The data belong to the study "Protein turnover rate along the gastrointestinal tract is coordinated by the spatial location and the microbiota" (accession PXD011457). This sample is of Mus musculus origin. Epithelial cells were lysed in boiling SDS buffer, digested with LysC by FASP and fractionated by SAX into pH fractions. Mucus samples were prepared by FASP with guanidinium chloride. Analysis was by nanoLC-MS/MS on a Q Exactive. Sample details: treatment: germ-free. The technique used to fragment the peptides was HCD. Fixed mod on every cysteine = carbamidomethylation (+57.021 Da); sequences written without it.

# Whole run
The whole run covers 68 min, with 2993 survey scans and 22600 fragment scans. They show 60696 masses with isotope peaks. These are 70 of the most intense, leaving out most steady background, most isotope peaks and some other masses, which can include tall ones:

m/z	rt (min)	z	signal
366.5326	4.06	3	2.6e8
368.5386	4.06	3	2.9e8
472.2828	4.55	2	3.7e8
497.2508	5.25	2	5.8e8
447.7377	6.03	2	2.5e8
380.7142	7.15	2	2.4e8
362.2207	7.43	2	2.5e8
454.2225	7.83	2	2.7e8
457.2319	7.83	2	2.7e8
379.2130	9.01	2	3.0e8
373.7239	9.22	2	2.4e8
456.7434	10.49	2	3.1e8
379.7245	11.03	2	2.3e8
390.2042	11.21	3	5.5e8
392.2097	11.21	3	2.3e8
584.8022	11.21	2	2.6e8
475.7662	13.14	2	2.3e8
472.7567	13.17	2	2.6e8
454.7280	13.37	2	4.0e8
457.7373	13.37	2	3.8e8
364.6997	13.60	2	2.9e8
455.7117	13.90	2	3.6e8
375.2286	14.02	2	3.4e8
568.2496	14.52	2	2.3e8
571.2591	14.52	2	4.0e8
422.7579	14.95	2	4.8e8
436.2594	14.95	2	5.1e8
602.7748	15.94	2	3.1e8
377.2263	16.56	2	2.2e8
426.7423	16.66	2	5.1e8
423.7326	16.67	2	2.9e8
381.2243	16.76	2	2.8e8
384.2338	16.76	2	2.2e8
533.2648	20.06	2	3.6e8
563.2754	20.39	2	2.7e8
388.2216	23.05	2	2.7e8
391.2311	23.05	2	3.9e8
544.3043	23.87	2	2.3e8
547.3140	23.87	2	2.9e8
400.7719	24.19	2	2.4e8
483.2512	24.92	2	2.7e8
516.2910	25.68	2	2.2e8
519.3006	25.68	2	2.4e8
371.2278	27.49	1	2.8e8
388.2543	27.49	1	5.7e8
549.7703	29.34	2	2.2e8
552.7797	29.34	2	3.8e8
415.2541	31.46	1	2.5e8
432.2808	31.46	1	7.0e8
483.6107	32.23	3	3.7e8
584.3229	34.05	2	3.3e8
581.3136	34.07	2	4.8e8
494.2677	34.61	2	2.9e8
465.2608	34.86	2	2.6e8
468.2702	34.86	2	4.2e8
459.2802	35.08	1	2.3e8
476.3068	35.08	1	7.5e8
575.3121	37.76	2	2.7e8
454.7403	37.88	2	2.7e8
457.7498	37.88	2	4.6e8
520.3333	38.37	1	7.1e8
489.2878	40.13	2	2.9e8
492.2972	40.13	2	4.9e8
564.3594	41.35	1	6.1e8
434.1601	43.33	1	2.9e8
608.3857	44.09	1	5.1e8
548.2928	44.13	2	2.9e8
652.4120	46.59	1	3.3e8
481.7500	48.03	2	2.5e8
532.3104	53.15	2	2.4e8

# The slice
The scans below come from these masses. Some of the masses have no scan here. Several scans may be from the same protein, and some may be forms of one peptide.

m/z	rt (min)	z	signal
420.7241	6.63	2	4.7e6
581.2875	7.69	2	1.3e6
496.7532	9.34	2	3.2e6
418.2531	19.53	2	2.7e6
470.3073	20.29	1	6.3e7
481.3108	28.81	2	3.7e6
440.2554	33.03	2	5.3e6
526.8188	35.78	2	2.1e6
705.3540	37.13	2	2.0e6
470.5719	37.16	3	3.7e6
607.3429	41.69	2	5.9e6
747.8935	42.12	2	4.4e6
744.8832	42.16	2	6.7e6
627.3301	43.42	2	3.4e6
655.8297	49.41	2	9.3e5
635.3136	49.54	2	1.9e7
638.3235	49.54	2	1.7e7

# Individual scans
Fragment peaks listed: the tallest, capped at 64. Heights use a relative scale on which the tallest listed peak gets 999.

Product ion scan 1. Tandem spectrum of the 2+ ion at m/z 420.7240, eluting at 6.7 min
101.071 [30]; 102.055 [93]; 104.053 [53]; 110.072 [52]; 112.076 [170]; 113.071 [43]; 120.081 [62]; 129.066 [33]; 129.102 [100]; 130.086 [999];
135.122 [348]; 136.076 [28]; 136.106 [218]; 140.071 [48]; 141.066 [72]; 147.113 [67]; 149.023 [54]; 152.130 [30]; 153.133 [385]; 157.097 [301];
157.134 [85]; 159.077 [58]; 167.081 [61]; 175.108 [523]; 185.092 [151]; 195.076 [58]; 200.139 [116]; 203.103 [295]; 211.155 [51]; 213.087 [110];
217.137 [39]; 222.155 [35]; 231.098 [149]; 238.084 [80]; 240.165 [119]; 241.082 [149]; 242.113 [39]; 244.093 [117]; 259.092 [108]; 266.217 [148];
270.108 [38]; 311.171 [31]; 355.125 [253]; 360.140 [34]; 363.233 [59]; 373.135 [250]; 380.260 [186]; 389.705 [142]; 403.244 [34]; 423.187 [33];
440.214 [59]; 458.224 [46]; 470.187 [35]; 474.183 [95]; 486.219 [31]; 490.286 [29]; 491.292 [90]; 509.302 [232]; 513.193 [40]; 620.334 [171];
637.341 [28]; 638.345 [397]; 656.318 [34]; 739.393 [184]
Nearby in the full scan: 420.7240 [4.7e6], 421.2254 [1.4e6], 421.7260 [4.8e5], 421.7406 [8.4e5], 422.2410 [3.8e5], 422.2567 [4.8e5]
Proposed peptide: TTTPGETK[Label:13C(6)] (very high)
From: Armadillo repeat-containing protein 1 (Armc1, Q9D7A8)
Matched peaks:
| m/z | ion |
|---|---|
| 153.13 | y1 |
| 638.35 | y6 |
| 739.39 | y7 |
| 203.10 | b2 |
| 458.22 | b5 |
| 135.12 | y1-H2O |
| 136.11 | y1-NH3 |
| 620.33 | y6-H2O |
| 185.09 | b2-H2O |
| 440.21 | b5-H2O |
| 175.11 | a2 |
| 102.06 | imm. E |

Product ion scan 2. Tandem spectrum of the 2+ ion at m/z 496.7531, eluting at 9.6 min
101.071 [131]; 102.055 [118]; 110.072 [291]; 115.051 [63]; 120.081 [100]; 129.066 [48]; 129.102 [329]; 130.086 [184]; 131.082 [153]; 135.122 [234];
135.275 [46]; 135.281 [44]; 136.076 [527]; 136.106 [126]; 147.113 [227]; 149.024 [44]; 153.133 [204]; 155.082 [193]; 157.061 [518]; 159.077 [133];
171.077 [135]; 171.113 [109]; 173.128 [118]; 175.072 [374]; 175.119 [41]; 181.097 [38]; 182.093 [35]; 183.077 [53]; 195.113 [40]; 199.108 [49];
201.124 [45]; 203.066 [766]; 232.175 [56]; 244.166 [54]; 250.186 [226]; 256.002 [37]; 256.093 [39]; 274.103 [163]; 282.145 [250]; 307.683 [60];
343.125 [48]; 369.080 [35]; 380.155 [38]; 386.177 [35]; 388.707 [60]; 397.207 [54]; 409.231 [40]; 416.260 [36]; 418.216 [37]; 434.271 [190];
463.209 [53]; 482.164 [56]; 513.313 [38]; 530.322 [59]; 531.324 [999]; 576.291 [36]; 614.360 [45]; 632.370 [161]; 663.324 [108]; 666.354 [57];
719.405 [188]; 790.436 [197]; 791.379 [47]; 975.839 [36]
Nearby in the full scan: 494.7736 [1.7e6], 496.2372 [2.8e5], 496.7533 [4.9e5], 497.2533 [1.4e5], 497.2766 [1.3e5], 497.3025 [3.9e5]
Proposed peptide: SDASTPPSPK[Label:13C(6)] (very high)
From: Calnexin (Canx, P35564)
Matched peaks:
| m/z | ion |
|---|---|
| 153.13 | y1 |
| 250.19 | y2 |
| 434.27 | y4 |
| 531.32 | y5 |
| 632.37 | y6 |
| 719.41 | y7 |
| 790.44 | y8 |
| 203.07 | b2 |
| 274.10 | b3 |
| 135.12 | y1-H2O |
| 136.11 | y1-NH3 |
| 232.18 | y2-H2O |
| 416.26 | y4-H2O |
| 513.31 | y5-H2O |
| 614.36 | y6-H2O |
| 307.68 | y6-H2O^2 |
| 256.09 | b3-H2O |
| 343.13 | b4-H2O |
| 175.07 | a2 |
| 131.08 | int(AS-CO) |
| 159.08 | int(AS) |
| 171.11 | int(TP-CO) |
| 181.10 | int(TP-H2O) |
| 195.11 | int(PP) |
| 199.11 | int(TP) |
| 282.15 | int(PPS) |

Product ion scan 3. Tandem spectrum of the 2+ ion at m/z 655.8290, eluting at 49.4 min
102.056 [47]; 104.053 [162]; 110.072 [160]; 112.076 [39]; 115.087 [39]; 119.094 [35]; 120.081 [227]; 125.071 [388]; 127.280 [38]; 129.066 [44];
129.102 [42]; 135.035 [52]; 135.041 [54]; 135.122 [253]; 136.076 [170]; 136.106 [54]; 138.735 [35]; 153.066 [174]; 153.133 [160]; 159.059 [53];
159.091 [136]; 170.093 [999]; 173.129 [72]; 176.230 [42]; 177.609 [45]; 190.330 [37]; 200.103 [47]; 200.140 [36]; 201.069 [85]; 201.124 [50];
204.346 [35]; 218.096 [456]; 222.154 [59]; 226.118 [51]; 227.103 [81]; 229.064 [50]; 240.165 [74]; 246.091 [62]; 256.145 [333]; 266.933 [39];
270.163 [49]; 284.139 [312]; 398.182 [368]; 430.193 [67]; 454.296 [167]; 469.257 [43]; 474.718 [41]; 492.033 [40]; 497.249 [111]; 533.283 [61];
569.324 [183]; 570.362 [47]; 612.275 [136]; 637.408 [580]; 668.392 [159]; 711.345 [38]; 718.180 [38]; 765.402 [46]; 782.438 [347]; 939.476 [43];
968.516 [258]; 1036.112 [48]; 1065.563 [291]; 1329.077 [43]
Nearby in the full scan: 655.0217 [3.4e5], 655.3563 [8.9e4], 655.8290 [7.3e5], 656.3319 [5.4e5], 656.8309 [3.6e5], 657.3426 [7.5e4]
Proposed peptide: NMPWNVDTLSK[Label:13C(6)] (very high)
From: Hsp90 co-chaperone Cdc37 (Cdc37, Q61081)
Matched peaks:
| m/z | ion |
|---|---|
| 153.13 | y1 |
| 240.17 | y2 |
| 454.30 | y4 |
| 569.32 | y5 |
| 668.39 | y6 |
| 782.44 | y7 |
| 968.52 | y8 |
| 1065.56 | y9 |
| 533.28 | y9^2 |
| 246.09 | b2 |
| 135.12 | y1-H2O |
| 136.11 | y1-NH3 |
| 222.15 | y2-H2O |
| 765.40 | y7-NH3 |
| 229.06 | b2-NH3 |
| 218.10 | a2 |
| 398.18 | int(PWN) |
| 430.19 | int(NVDT) |
| 497.25 | int(PWNV) |
| 612.28 | int(PWNVD) |
| 104.05 | imm. M |
| 159.09 | imm. W |

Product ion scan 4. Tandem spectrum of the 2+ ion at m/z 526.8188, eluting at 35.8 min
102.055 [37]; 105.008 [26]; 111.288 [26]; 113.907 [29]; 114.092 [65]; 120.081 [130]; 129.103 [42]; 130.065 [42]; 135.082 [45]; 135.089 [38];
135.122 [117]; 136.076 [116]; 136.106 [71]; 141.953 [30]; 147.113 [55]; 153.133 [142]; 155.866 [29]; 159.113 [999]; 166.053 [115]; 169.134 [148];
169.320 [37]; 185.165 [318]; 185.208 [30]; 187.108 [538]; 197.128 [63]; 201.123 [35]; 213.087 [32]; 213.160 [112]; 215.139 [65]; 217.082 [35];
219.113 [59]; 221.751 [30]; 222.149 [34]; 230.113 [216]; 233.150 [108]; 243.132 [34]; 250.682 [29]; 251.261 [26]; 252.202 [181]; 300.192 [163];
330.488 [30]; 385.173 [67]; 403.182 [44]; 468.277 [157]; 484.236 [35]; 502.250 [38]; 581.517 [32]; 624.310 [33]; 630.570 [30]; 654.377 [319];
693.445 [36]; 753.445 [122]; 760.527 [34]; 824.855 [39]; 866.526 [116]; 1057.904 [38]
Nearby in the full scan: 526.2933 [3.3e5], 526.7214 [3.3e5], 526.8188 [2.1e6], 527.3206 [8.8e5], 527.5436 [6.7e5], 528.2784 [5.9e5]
Proposed peptide: SVLVSVSEVK[Label:13C(6)] (very high)
From: Tripartite motif-containing protein 16 (Trim16, Q99PP9)
Matched peaks:
| m/z | ion |
|---|---|
| 153.13 | y1 |
| 252.20 | y2 |
| 468.28 | y4 |
| 654.38 | y6 |
| 753.45 | y7 |
| 866.53 | y8 |
| 187.11 | b2 |
| 300.19 | b3 |
| 135.12 | y1-H2O |
| 136.11 | y1-NH3 |
| 159.11 | a2 |
| 185.17 | int(VL-CO) |
| 213.16 | int(VL) |
| 217.08 | int(SE) |
| 403.18 | int(SVSE) |
| 102.06 | imm. E |

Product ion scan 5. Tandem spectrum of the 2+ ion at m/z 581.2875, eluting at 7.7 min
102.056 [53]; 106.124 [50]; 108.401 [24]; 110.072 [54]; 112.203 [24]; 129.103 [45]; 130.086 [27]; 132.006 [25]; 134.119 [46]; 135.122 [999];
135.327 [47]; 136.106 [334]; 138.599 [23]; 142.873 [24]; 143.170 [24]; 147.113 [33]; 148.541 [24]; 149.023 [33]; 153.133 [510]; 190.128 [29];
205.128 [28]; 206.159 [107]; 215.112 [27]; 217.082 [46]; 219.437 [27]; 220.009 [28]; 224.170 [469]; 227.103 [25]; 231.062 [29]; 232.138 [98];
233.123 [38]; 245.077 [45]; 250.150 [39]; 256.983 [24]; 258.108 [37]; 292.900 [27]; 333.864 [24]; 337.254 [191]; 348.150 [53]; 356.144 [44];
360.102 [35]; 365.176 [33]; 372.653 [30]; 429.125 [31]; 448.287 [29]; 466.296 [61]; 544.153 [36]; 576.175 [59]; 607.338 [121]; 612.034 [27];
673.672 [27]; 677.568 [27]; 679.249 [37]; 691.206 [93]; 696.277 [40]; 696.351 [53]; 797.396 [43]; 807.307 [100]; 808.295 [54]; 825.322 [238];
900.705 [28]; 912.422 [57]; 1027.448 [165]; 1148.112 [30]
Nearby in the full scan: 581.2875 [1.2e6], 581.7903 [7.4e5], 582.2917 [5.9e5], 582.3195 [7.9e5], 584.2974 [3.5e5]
Proposed peptide: K[Label:13C(6)]DDTDDEIAK[Label:13C(6)] (very high)
From: Calnexin (Canx, P35564)
Matched peaks:
| m/z | ion |
|---|---|
| 153.13 | y1 |
| 224.17 | y2 |
| 337.25 | y3 |
| 466.30 | y4 |
| 696.35 | y6 |
| 797.40 | y7 |
| 912.42 | y8 |
| 1027.45 | y9 |
| 250.15 | b2 |
| 365.18 | b3 |
| 696.28 | b6 |
| 825.32 | b7 |
| 135.12 | y1-H2O |
| 136.11 | y1-NH3 |
| 206.16 | y2-H2O |
| 448.29 | y4-H2O |
| 232.14 | b2-H2O |
| 233.12 | b2-NH3 |
| 348.15 | b3-NH3 |
| 679.25 | b6-NH3 |
| 807.31 | b7-H2O |
| 808.30 | b7-NH3 |
| 217.08 | int(DT) |
| 231.06 | int(DD) |
| 245.08 | int(DE) |
| 360.10 | int(DDE) |
| 102.06 | imm. E |

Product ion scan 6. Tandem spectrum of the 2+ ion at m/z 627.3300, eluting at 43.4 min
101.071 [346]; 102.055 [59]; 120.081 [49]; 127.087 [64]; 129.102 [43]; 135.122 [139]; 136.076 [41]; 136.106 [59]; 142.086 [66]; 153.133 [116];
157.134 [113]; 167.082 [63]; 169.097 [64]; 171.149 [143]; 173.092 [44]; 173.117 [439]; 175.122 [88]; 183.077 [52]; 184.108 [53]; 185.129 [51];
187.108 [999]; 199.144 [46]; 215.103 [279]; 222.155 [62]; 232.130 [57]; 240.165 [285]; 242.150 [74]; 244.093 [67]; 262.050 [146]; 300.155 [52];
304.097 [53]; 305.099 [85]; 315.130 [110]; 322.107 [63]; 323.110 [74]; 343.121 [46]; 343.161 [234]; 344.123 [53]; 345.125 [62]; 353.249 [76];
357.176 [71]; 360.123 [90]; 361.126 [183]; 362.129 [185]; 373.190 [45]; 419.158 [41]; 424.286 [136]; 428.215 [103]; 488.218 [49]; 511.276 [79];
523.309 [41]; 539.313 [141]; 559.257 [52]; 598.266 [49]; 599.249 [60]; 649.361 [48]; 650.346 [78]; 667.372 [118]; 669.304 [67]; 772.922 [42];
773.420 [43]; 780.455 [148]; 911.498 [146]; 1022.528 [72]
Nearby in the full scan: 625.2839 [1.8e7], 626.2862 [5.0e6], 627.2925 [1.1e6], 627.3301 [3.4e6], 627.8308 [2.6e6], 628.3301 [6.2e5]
Proposed peptide: DVQMLQDAISK[Label:13C(6)] (very high)
From: Hsp90 co-chaperone Cdc37 (Cdc37, Q61081)
Matched peaks:
| m/z | ion |
|---|---|
| 153.13 | y1 |
| 240.17 | y2 |
| 353.25 | y3 |
| 424.29 | y4 |
| 539.31 | y5 |
| 667.37 | y6 |
| 780.46 | y7 |
| 911.50 | y8 |
| 215.10 | b2 |
| 343.16 | b3 |
| 135.12 | y1-H2O |
| 136.11 | y1-NH3 |
| 222.16 | y2-H2O |
| 649.36 | y6-H2O |
| 650.35 | y6-NH3 |
| 1022.53 | y9-NH3 |
| 511.28 | y9-H2O^2 |
| 187.11 | a2 |
| 157.13 | int(AI-CO) |
| 185.13 | int(AI) |
| 242.15 | int(LQ) |
| 244.09 | int(QD) |
| 300.16 | int(DAI) |
| 315.13 | int(QDA) |
| 357.18 | int(LQD) |
| 373.19 | int(QML) |
| 428.22 | int(LQDA) |
| 488.22 | int(MLQD) |
| 101.07 | imm. Q |

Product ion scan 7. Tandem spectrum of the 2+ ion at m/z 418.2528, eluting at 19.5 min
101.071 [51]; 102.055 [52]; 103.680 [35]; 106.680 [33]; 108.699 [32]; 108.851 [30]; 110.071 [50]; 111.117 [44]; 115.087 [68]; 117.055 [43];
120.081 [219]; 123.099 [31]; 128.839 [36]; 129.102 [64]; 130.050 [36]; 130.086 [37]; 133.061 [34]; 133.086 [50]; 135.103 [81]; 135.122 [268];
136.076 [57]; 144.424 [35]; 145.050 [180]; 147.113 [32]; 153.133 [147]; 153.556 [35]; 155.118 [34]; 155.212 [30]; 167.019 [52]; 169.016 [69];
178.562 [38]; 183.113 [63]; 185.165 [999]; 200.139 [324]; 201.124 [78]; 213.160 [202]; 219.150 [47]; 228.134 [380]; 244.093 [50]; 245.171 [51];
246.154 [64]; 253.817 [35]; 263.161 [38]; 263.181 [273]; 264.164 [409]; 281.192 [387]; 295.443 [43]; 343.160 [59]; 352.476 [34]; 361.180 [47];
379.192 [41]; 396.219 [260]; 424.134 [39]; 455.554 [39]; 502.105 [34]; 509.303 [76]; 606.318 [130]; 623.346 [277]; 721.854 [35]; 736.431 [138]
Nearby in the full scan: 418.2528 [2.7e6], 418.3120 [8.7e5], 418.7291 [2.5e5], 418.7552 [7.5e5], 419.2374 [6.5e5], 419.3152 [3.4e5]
Proposed peptide: VLNIDQK[Label:13C(6)] (very high)
From: Protein archease (Zbtb8os, Q505B7)
Matched peaks:
| m/z | ion |
|---|---|
| 153.13 | y1 |
| 281.19 | y2 |
| 396.22 | y3 |
| 509.30 | y4 |
| 623.35 | y5 |
| 736.43 | y6 |
| 213.16 | b2 |
| 135.12 | y1-H2O |
| 263.18 | y2-H2O |
| 264.16 | y2-NH3 |
| 379.19 | y3-NH3 |
| 606.32 | y5-NH3 |
| 185.17 | a2 |
| 200.14 | int(LN-CO) |
| 228.13 | int(LN) |
| 244.09 | int(DQ) |
| 343.16 | int(NID) |
| 101.07 | imm. Q |

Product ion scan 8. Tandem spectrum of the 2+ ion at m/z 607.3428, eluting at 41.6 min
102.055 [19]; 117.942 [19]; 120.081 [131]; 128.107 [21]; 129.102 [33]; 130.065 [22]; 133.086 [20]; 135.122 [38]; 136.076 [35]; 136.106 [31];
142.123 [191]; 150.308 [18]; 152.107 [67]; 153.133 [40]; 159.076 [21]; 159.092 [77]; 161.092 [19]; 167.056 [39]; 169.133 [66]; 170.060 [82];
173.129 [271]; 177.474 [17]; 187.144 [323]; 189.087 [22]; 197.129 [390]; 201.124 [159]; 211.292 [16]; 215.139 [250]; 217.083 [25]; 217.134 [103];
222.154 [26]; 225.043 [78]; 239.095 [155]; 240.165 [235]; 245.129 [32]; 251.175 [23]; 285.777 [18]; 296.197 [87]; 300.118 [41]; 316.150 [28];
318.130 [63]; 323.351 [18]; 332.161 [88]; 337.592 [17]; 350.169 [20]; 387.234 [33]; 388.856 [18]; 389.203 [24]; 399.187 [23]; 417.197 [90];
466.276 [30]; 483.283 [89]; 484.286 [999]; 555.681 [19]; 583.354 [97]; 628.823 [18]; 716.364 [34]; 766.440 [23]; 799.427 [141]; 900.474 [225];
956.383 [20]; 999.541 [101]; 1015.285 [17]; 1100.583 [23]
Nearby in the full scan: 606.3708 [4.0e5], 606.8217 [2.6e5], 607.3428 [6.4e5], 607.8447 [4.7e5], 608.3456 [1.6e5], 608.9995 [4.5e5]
Proposed peptide: ITVTSEVPFSK[Label:13C(6)] (very high)
From: Large ribosomal subunit protein eL22 (Rpl22, P67984)
Matched peaks:
| m/z | ion |
|---|---|
| 153.13 | y1 |
| 240.17 | y2 |
| 387.23 | y3 |
| 484.29 | y4 |
| 583.35 | y5 |
| 799.43 | y7 |
| 900.47 | y8 |
| 999.54 | y9 |
| 1100.58 | y10 |
| 215.14 | b2 |
| 135.12 | y1-H2O |
| 136.11 | y1-NH3 |
| 222.15 | y2-H2O |
| 466.28 | y4-H2O |
| 197.13 | b2-H2O |
| 296.20 | b3-H2O |
| 187.14 | a2 |
| 161.09 | int(TS-CO) |
| 173.13 | int(TV-CO) |
| 189.09 | int(TS) |
| 201.12 | int(TV) |
| 217.08 | int(SE) |
| 217.13 | int(PF-CO) |
| 245.13 | int(PF) |
| 300.12 | int(TSE-H2O) |
| 316.15 | int(SEV) |
| 318.13 | int(TSE) |
| 332.16 | int(PFS) |
| 389.20 | int(TVTS) |
| 417.20 | int(VTSE) |
| 102.06 | imm. E |
| 120.08 | imm. F |

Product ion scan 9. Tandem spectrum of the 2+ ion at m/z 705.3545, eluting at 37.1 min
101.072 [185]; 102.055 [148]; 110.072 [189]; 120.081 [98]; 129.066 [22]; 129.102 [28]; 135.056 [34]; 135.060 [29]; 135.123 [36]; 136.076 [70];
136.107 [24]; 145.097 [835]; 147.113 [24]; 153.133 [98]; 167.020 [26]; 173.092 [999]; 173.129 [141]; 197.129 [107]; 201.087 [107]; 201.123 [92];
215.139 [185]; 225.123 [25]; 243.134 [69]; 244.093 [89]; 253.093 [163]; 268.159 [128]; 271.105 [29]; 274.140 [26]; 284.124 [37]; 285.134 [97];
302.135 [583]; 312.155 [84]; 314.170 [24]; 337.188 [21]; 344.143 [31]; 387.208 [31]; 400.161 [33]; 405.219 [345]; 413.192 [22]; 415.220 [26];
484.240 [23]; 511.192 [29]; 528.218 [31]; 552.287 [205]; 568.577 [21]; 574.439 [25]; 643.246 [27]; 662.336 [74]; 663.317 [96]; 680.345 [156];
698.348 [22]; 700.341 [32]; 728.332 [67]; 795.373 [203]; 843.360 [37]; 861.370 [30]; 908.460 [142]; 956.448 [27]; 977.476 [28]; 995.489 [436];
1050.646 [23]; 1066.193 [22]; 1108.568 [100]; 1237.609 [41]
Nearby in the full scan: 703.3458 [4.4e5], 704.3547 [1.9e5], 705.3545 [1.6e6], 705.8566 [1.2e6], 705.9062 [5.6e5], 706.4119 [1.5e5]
Proposed peptide: TAELSLDQFHDK[Label:13C(6)] (very high)
From: Calnexin (Canx, P35564)
Matched peaks:
| m/z | ion |
|---|---|
| 153.13 | y1 |
| 268.16 | y2 |
| 405.22 | y3 |
| 552.29 | y4 |
| 680.35 | y5 |
| 795.37 | y6 |
| 908.46 | y7 |
| 995.49 | y8 |
| 1108.57 | y9 |
| 1237.61 | y10 |
| 173.09 | b2 |
| 302.14 | b3 |
| 415.22 | b4 |
| 135.12 | y1-H2O |
| 136.11 | y1-NH3 |
| 387.21 | y3-H2O |
| 662.34 | y5-H2O |
| 663.32 | y5-NH3 |
| 977.48 | y8-H2O |
| 284.12 | b3-H2O |
| 484.24 | b5-H2O |
| 145.10 | a2 |
| 274.14 | a3 |
| 173.13 | int(LS-CO) |
| 201.09 | int(AE) |
| 201.12 | int(LS) |
| 215.14 | int(EL-CO) |
| 225.12 | int(EL-H2O) |
| 243.13 | int(EL) |
| 244.09 | int(DQ) |
| 253.09 | int(HD) |
| 285.13 | int(FH) |
| 314.17 | int(AEL) |
| 400.16 | int(FHD) |
| 413.19 | int(QFH) |
| 528.22 | int(DQFH) |
| 101.07 | imm. Q |
| 102.06 | imm. E |
| 110.07 | imm. H |
| 120.08 | imm. F |

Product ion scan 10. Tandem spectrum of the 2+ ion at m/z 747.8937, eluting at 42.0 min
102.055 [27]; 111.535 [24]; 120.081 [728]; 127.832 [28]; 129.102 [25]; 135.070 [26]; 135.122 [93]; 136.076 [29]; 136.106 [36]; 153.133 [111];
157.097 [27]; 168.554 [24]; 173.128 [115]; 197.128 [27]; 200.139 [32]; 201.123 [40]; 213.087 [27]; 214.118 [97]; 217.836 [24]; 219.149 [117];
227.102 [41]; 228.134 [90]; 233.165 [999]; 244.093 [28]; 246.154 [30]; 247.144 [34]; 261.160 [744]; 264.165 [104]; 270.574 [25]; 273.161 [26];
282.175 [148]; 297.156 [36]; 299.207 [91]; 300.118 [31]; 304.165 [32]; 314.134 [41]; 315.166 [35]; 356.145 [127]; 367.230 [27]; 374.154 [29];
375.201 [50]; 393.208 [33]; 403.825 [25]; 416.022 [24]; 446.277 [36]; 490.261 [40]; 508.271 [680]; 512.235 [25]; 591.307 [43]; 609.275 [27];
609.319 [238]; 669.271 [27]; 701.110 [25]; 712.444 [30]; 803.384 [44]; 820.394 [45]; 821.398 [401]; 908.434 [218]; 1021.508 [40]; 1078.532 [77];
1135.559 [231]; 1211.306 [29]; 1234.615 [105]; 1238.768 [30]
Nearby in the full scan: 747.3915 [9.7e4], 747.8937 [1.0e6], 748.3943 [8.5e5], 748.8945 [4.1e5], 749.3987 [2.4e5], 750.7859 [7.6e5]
Proposed peptide: IFVGGLSPDTPEEK[Label:13C(6)] (very high)
From: Heterogeneous nuclear ribonucleoprotein D0 (Hnrnpd, Q60668)
Matched peaks:
| m/z | ion |
|---|---|
| 153.13 | y1 |
| 282.18 | y2 |
| 508.27 | y4 |
| 609.32 | y5 |
| 821.40 | y7 |
| 908.43 | y8 |
| 1021.51 | y9 |
| 1078.53 | y10 |
| 1135.56 | y11 |
| 1234.62 | y12 |
| 261.16 | b2 |
| 135.12 | y1-H2O |
| 136.11 | y1-NH3 |
| 264.17 | y2-H2O |
| 393.21 | y3-H2O |
| 490.26 | y4-H2O |
| 591.31 | y5-H2O |
| 803.38 | y7-H2O |
| 233.17 | a2 |
| 129.10 | int(VG-CO) |
| 157.10 | int(VG) |
| 173.13 | int(LS-CO) |
| 201.12 | int(LS) |
| 213.09 | int(PD) |
| 214.12 | int(VGG) |
| 219.15 | int(FV-CO) |
| 227.10 | int(PE) |
| 228.13 | int(GGL) |
| 247.14 | int(FV) |
| 300.12 | int(SPD) |
| 304.17 | int(FVG) |
| 314.13 | int(PDT) |
| 315.17 | int(GGLS) |
| 356.15 | int(PEE) |
| 669.27 | int(PDTPEE) |
| 102.06 | imm. E |
| 120.08 | imm. F |

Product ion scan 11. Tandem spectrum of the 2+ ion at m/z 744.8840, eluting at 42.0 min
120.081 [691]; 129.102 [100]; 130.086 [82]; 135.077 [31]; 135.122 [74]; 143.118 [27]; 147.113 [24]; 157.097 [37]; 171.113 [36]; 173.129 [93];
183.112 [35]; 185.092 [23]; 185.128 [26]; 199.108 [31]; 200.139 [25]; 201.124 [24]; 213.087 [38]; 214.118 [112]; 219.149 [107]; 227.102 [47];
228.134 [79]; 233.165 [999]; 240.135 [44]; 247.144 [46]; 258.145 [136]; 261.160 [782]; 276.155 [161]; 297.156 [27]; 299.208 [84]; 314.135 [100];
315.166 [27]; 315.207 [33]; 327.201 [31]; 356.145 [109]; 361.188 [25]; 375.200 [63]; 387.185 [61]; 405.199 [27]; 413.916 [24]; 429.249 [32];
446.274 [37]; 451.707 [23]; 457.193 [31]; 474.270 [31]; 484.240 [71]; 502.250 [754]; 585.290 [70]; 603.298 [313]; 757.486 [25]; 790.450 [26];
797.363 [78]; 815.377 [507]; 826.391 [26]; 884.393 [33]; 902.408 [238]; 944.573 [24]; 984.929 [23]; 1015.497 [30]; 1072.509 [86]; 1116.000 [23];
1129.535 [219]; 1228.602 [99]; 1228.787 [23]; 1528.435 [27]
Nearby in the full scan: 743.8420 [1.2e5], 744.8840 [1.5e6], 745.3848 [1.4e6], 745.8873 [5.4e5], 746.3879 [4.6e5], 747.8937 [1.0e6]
Compared with scan 10, the neutral mass is about 6.02 Da lighter. Shared peaks include that scan's b2. Shifted by that mass: scan 10's y1 to 147.11, y2 to 276.16, y4 to 502.25, y5 to 603.30, y7 to 815.38.
Proposed peptide: IFVGGLSPDTPEEK (very high)
From: Heterogeneous nuclear ribonucleoprotein D0 (Hnrnpd, Q60668)
Matched peaks:
| m/z | ion |
|---|---|
| 147.11 | y1 |
| 276.16 | y2 |
| 405.20 | y3 |
| 502.25 | y4 |
| 603.30 | y5 |
| 815.38 | y7 |
| 902.41 | y8 |
| 451.71 | y8^2 |
| 1015.50 | y9 |
| 1072.51 | y10 |
| 1129.54 | y11 |
| 1228.60 | y12 |
| 261.16 | b2 |
| 474.27 | b5 |
| 129.10 | y1-H2O |
| 130.09 | y1-NH3 |
| 258.15 | y2-H2O |
| 387.19 | y3-H2O |
| 484.24 | y4-H2O |
| 585.29 | y5-H2O |
| 797.36 | y7-H2O |
| 884.39 | y8-H2O |
| 233.17 | a2 |
| 446.27 | a5 |
| 143.12 | int(GL-CO) |
| 157.10 | int(VG) |
| 171.11 | int(GL) |
| 173.13 | int(LS-CO) |
| 183.11 | int(LS-H2O) |
| 185.09 | int(SP) |
| 199.11 | int(TP) |
| 201.12 | int(LS) |
| 213.09 | int(PD) |
| 214.12 | int(VGG) |
| 219.15 | int(FV-CO) |
| 227.10 | int(PE) |
| 228.13 | int(GGL) |
| 247.14 | int(FV) |
| 314.14 | int(PDT) |
| 315.17 | int(GGLS) |
| 327.20 | int(VGGL) |
| 356.15 | int(PEE) |
| 361.19 | int(FVGG) |
| 457.19 | int(TPEE) |
| 120.08 | imm. F |

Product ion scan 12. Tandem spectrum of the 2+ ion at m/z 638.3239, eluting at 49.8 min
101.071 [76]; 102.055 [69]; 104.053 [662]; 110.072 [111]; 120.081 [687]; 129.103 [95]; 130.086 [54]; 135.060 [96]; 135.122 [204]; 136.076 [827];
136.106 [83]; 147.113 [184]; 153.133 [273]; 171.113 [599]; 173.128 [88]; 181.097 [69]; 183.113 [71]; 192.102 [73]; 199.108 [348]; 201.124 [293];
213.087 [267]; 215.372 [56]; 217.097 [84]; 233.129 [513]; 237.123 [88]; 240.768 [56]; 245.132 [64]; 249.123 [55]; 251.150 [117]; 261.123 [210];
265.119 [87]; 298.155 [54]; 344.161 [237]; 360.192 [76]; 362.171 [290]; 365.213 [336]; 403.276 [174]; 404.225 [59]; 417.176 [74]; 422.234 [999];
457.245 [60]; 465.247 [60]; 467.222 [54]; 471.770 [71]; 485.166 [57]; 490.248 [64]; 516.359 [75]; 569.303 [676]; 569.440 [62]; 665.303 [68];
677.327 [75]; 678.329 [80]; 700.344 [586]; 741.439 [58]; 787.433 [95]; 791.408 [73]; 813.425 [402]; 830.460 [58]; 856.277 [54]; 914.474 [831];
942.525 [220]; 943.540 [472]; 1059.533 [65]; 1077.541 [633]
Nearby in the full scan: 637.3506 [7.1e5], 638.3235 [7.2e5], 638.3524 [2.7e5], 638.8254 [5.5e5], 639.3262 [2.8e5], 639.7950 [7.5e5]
Proposed peptide: TPYTIMFGPDK[Label:13C(6)] (very high)
From: Calnexin (Canx, P35564)
Matched peaks:
| m/z | ion |
|---|---|
| 153.13 | y1 |
| 365.21 | y3 |
| 422.23 | y4 |
| 569.30 | y5 |
| 700.34 | y6 |
| 813.43 | y7 |
| 914.47 | y8 |
| 1077.54 | y9 |
| 199.11 | b2 |
| 362.17 | b3 |
| 135.12 | y1-H2O |
| 136.11 | y1-NH3 |
| 404.23 | y4-H2O |
| 1059.53 | y9-H2O |
| 181.10 | b2-H2O |
| 344.16 | b3-H2O |
| 171.11 | a2 |
| 213.09 | int(PD) |
| 233.13 | int(PY-CO) |
| 237.12 | int(YT-CO) |
| 245.13 | int(IM) |
| 261.12 | int(PY) |
| 265.12 | int(YT) |
| 417.18 | int(FGPD) |
| 104.05 | imm. M |
| 120.08 | imm. F |
| 136.08 | imm. Y |

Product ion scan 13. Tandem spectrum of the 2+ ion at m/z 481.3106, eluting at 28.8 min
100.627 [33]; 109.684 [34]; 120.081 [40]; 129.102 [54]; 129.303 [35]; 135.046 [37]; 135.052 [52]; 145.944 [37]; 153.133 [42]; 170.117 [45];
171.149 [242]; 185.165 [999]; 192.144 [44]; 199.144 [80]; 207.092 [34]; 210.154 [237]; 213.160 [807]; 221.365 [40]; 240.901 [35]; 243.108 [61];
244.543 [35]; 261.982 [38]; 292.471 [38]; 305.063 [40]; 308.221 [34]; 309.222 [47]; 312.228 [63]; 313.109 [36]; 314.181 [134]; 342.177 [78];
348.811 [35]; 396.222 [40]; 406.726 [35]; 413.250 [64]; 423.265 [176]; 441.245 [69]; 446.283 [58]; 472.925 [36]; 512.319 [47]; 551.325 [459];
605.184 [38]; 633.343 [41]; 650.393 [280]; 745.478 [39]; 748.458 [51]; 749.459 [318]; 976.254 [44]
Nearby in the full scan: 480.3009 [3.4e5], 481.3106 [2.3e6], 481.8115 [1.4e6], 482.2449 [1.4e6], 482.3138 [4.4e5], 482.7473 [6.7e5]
Proposed peptide: LVVVGAGGVGK[Label:13C(6)] (very high)
From: GTPase KRas (Kras, P32883) (or a close relative)
Matched peaks:
| m/z | ion |
|---|---|
| 153.13 | y1 |
| 210.15 | y2 |
| 309.22 | y3 |
| 423.27 | y5 |
| 551.33 | y7 |
| 650.39 | y8 |
| 749.46 | y9 |
| 213.16 | b2 |
| 312.23 | b3 |
| 192.14 | y2-H2O |
| 185.17 | a2 |
| 171.15 | int(VV-CO) |
| 199.14 | int(VV) |
| 243.11 | int(GAGG) |

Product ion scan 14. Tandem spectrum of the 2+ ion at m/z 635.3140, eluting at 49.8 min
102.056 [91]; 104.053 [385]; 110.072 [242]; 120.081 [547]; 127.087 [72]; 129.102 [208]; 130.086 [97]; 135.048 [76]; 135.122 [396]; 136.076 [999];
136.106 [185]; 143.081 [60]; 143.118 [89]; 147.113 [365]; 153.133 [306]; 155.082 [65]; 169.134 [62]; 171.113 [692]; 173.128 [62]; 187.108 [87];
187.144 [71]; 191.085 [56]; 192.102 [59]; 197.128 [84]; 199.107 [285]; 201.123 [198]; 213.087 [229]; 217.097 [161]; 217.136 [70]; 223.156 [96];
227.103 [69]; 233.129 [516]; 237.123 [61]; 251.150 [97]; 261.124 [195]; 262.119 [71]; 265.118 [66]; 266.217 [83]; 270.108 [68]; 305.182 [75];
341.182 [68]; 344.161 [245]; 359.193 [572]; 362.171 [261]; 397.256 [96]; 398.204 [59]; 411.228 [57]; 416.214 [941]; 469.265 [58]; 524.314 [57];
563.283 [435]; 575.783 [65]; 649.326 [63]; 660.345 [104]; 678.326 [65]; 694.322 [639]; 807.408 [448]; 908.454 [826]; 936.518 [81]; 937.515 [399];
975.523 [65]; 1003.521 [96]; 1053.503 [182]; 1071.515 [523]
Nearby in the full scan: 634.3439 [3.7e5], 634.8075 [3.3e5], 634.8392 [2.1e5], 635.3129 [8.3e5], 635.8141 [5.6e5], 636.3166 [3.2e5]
Relative to scan 12, the neutral mass is about 6.02 Da lighter. The peaks in common include that scan's b2 and b3. Moved by the same mass: that scan's y1 to 147.11, y3 to 359.19, y4 to 416.21, y5 to 563.28, y6 to 694.32.
Proposed peptide: TPYTIMFGPDK (very high)
From: Calnexin (Canx, P35564)
Matched peaks:
| m/z | ion |
|---|---|
| 147.11 | y1 |
| 359.19 | y3 |
| 416.21 | y4 |
| 563.28 | y5 |
| 694.32 | y6 |
| 807.41 | y7 |
| 908.45 | y8 |
| 1071.52 | y9 |
| 199.11 | b2 |
| 362.17 | b3 |
| 129.10 | y1-H2O |
| 130.09 | y1-NH3 |
| 341.18 | y3-H2O |
| 398.20 | y4-H2O |
| 1053.50 | y9-H2O |
| 575.78 | y10-H2O^2 |
| 344.16 | b3-H2O |
| 171.11 | a2 |
| 127.09 | int(GP-CO) |
| 155.08 | int(GP) |
| 213.09 | int(PD) |
| 233.13 | int(PY-CO) |
| 237.12 | int(YT-CO) |
| 261.12 | int(PY) |
| 265.12 | int(YT) |
| 270.11 | int(GPD) |
| 104.05 | imm. M |
| 120.08 | imm. F |
| 136.08 | imm. Y |

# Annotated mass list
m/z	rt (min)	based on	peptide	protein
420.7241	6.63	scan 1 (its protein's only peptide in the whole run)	TTTPGETK[Label:13C(6)]	Armc1 (rests on one peptide)
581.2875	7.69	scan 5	K[Label:13C(6)]DDTDDEIAK[Label:13C(6)]	Canx
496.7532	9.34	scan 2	SDASTPPSPK[Label:13C(6)]	Canx
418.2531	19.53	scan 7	VLNIDQK[Label:13C(6)]	Zbtb8os
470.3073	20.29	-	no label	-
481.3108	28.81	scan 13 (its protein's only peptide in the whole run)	LVVVGAGGVGK[Label:13C(6)]	Kras (or a close relative) (rests on one peptide)
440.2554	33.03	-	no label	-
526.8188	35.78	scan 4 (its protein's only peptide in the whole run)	SVLVSVSEVK[Label:13C(6)]	Trim16 (rests on one peptide)
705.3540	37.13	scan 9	TAELSLDQFHDK[Label:13C(6)]	Canx
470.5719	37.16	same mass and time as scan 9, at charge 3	TAELSLDQFHDK[Label:13C(6)]	Canx
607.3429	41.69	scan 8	ITVTSEVPFSK[Label:13C(6)]	Rpl22
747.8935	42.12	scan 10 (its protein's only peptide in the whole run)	IFVGGLSPDTPEEK[Label:13C(6)]	Hnrnpd (rests on one peptide)
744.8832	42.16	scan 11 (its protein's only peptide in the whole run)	IFVGGLSPDTPEEK	Hnrnpd (rests on one peptide)
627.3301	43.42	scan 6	DVQMLQDAISK[Label:13C(6)]	Cdc37
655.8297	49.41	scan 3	NMPWNVDTLSK[Label:13C(6)]	Cdc37
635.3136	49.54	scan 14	TPYTIMFGPDK	Canx
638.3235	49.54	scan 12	TPYTIMFGPDK[Label:13C(6)]	Canx

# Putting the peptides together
- Scans 2, 5, 9, 12 and 14: 4 peptides of Calnexin (Canx, P35564). These scans cover residues 49-58, 91-100 and 172-194 of its 591 residues.
- Scans 3 and 6: 2 peptides of Hsp90 co-chaperone Cdc37 (Cdc37, Q61081). These scans cover residues 112-122 and 314-324 of its 379 residues.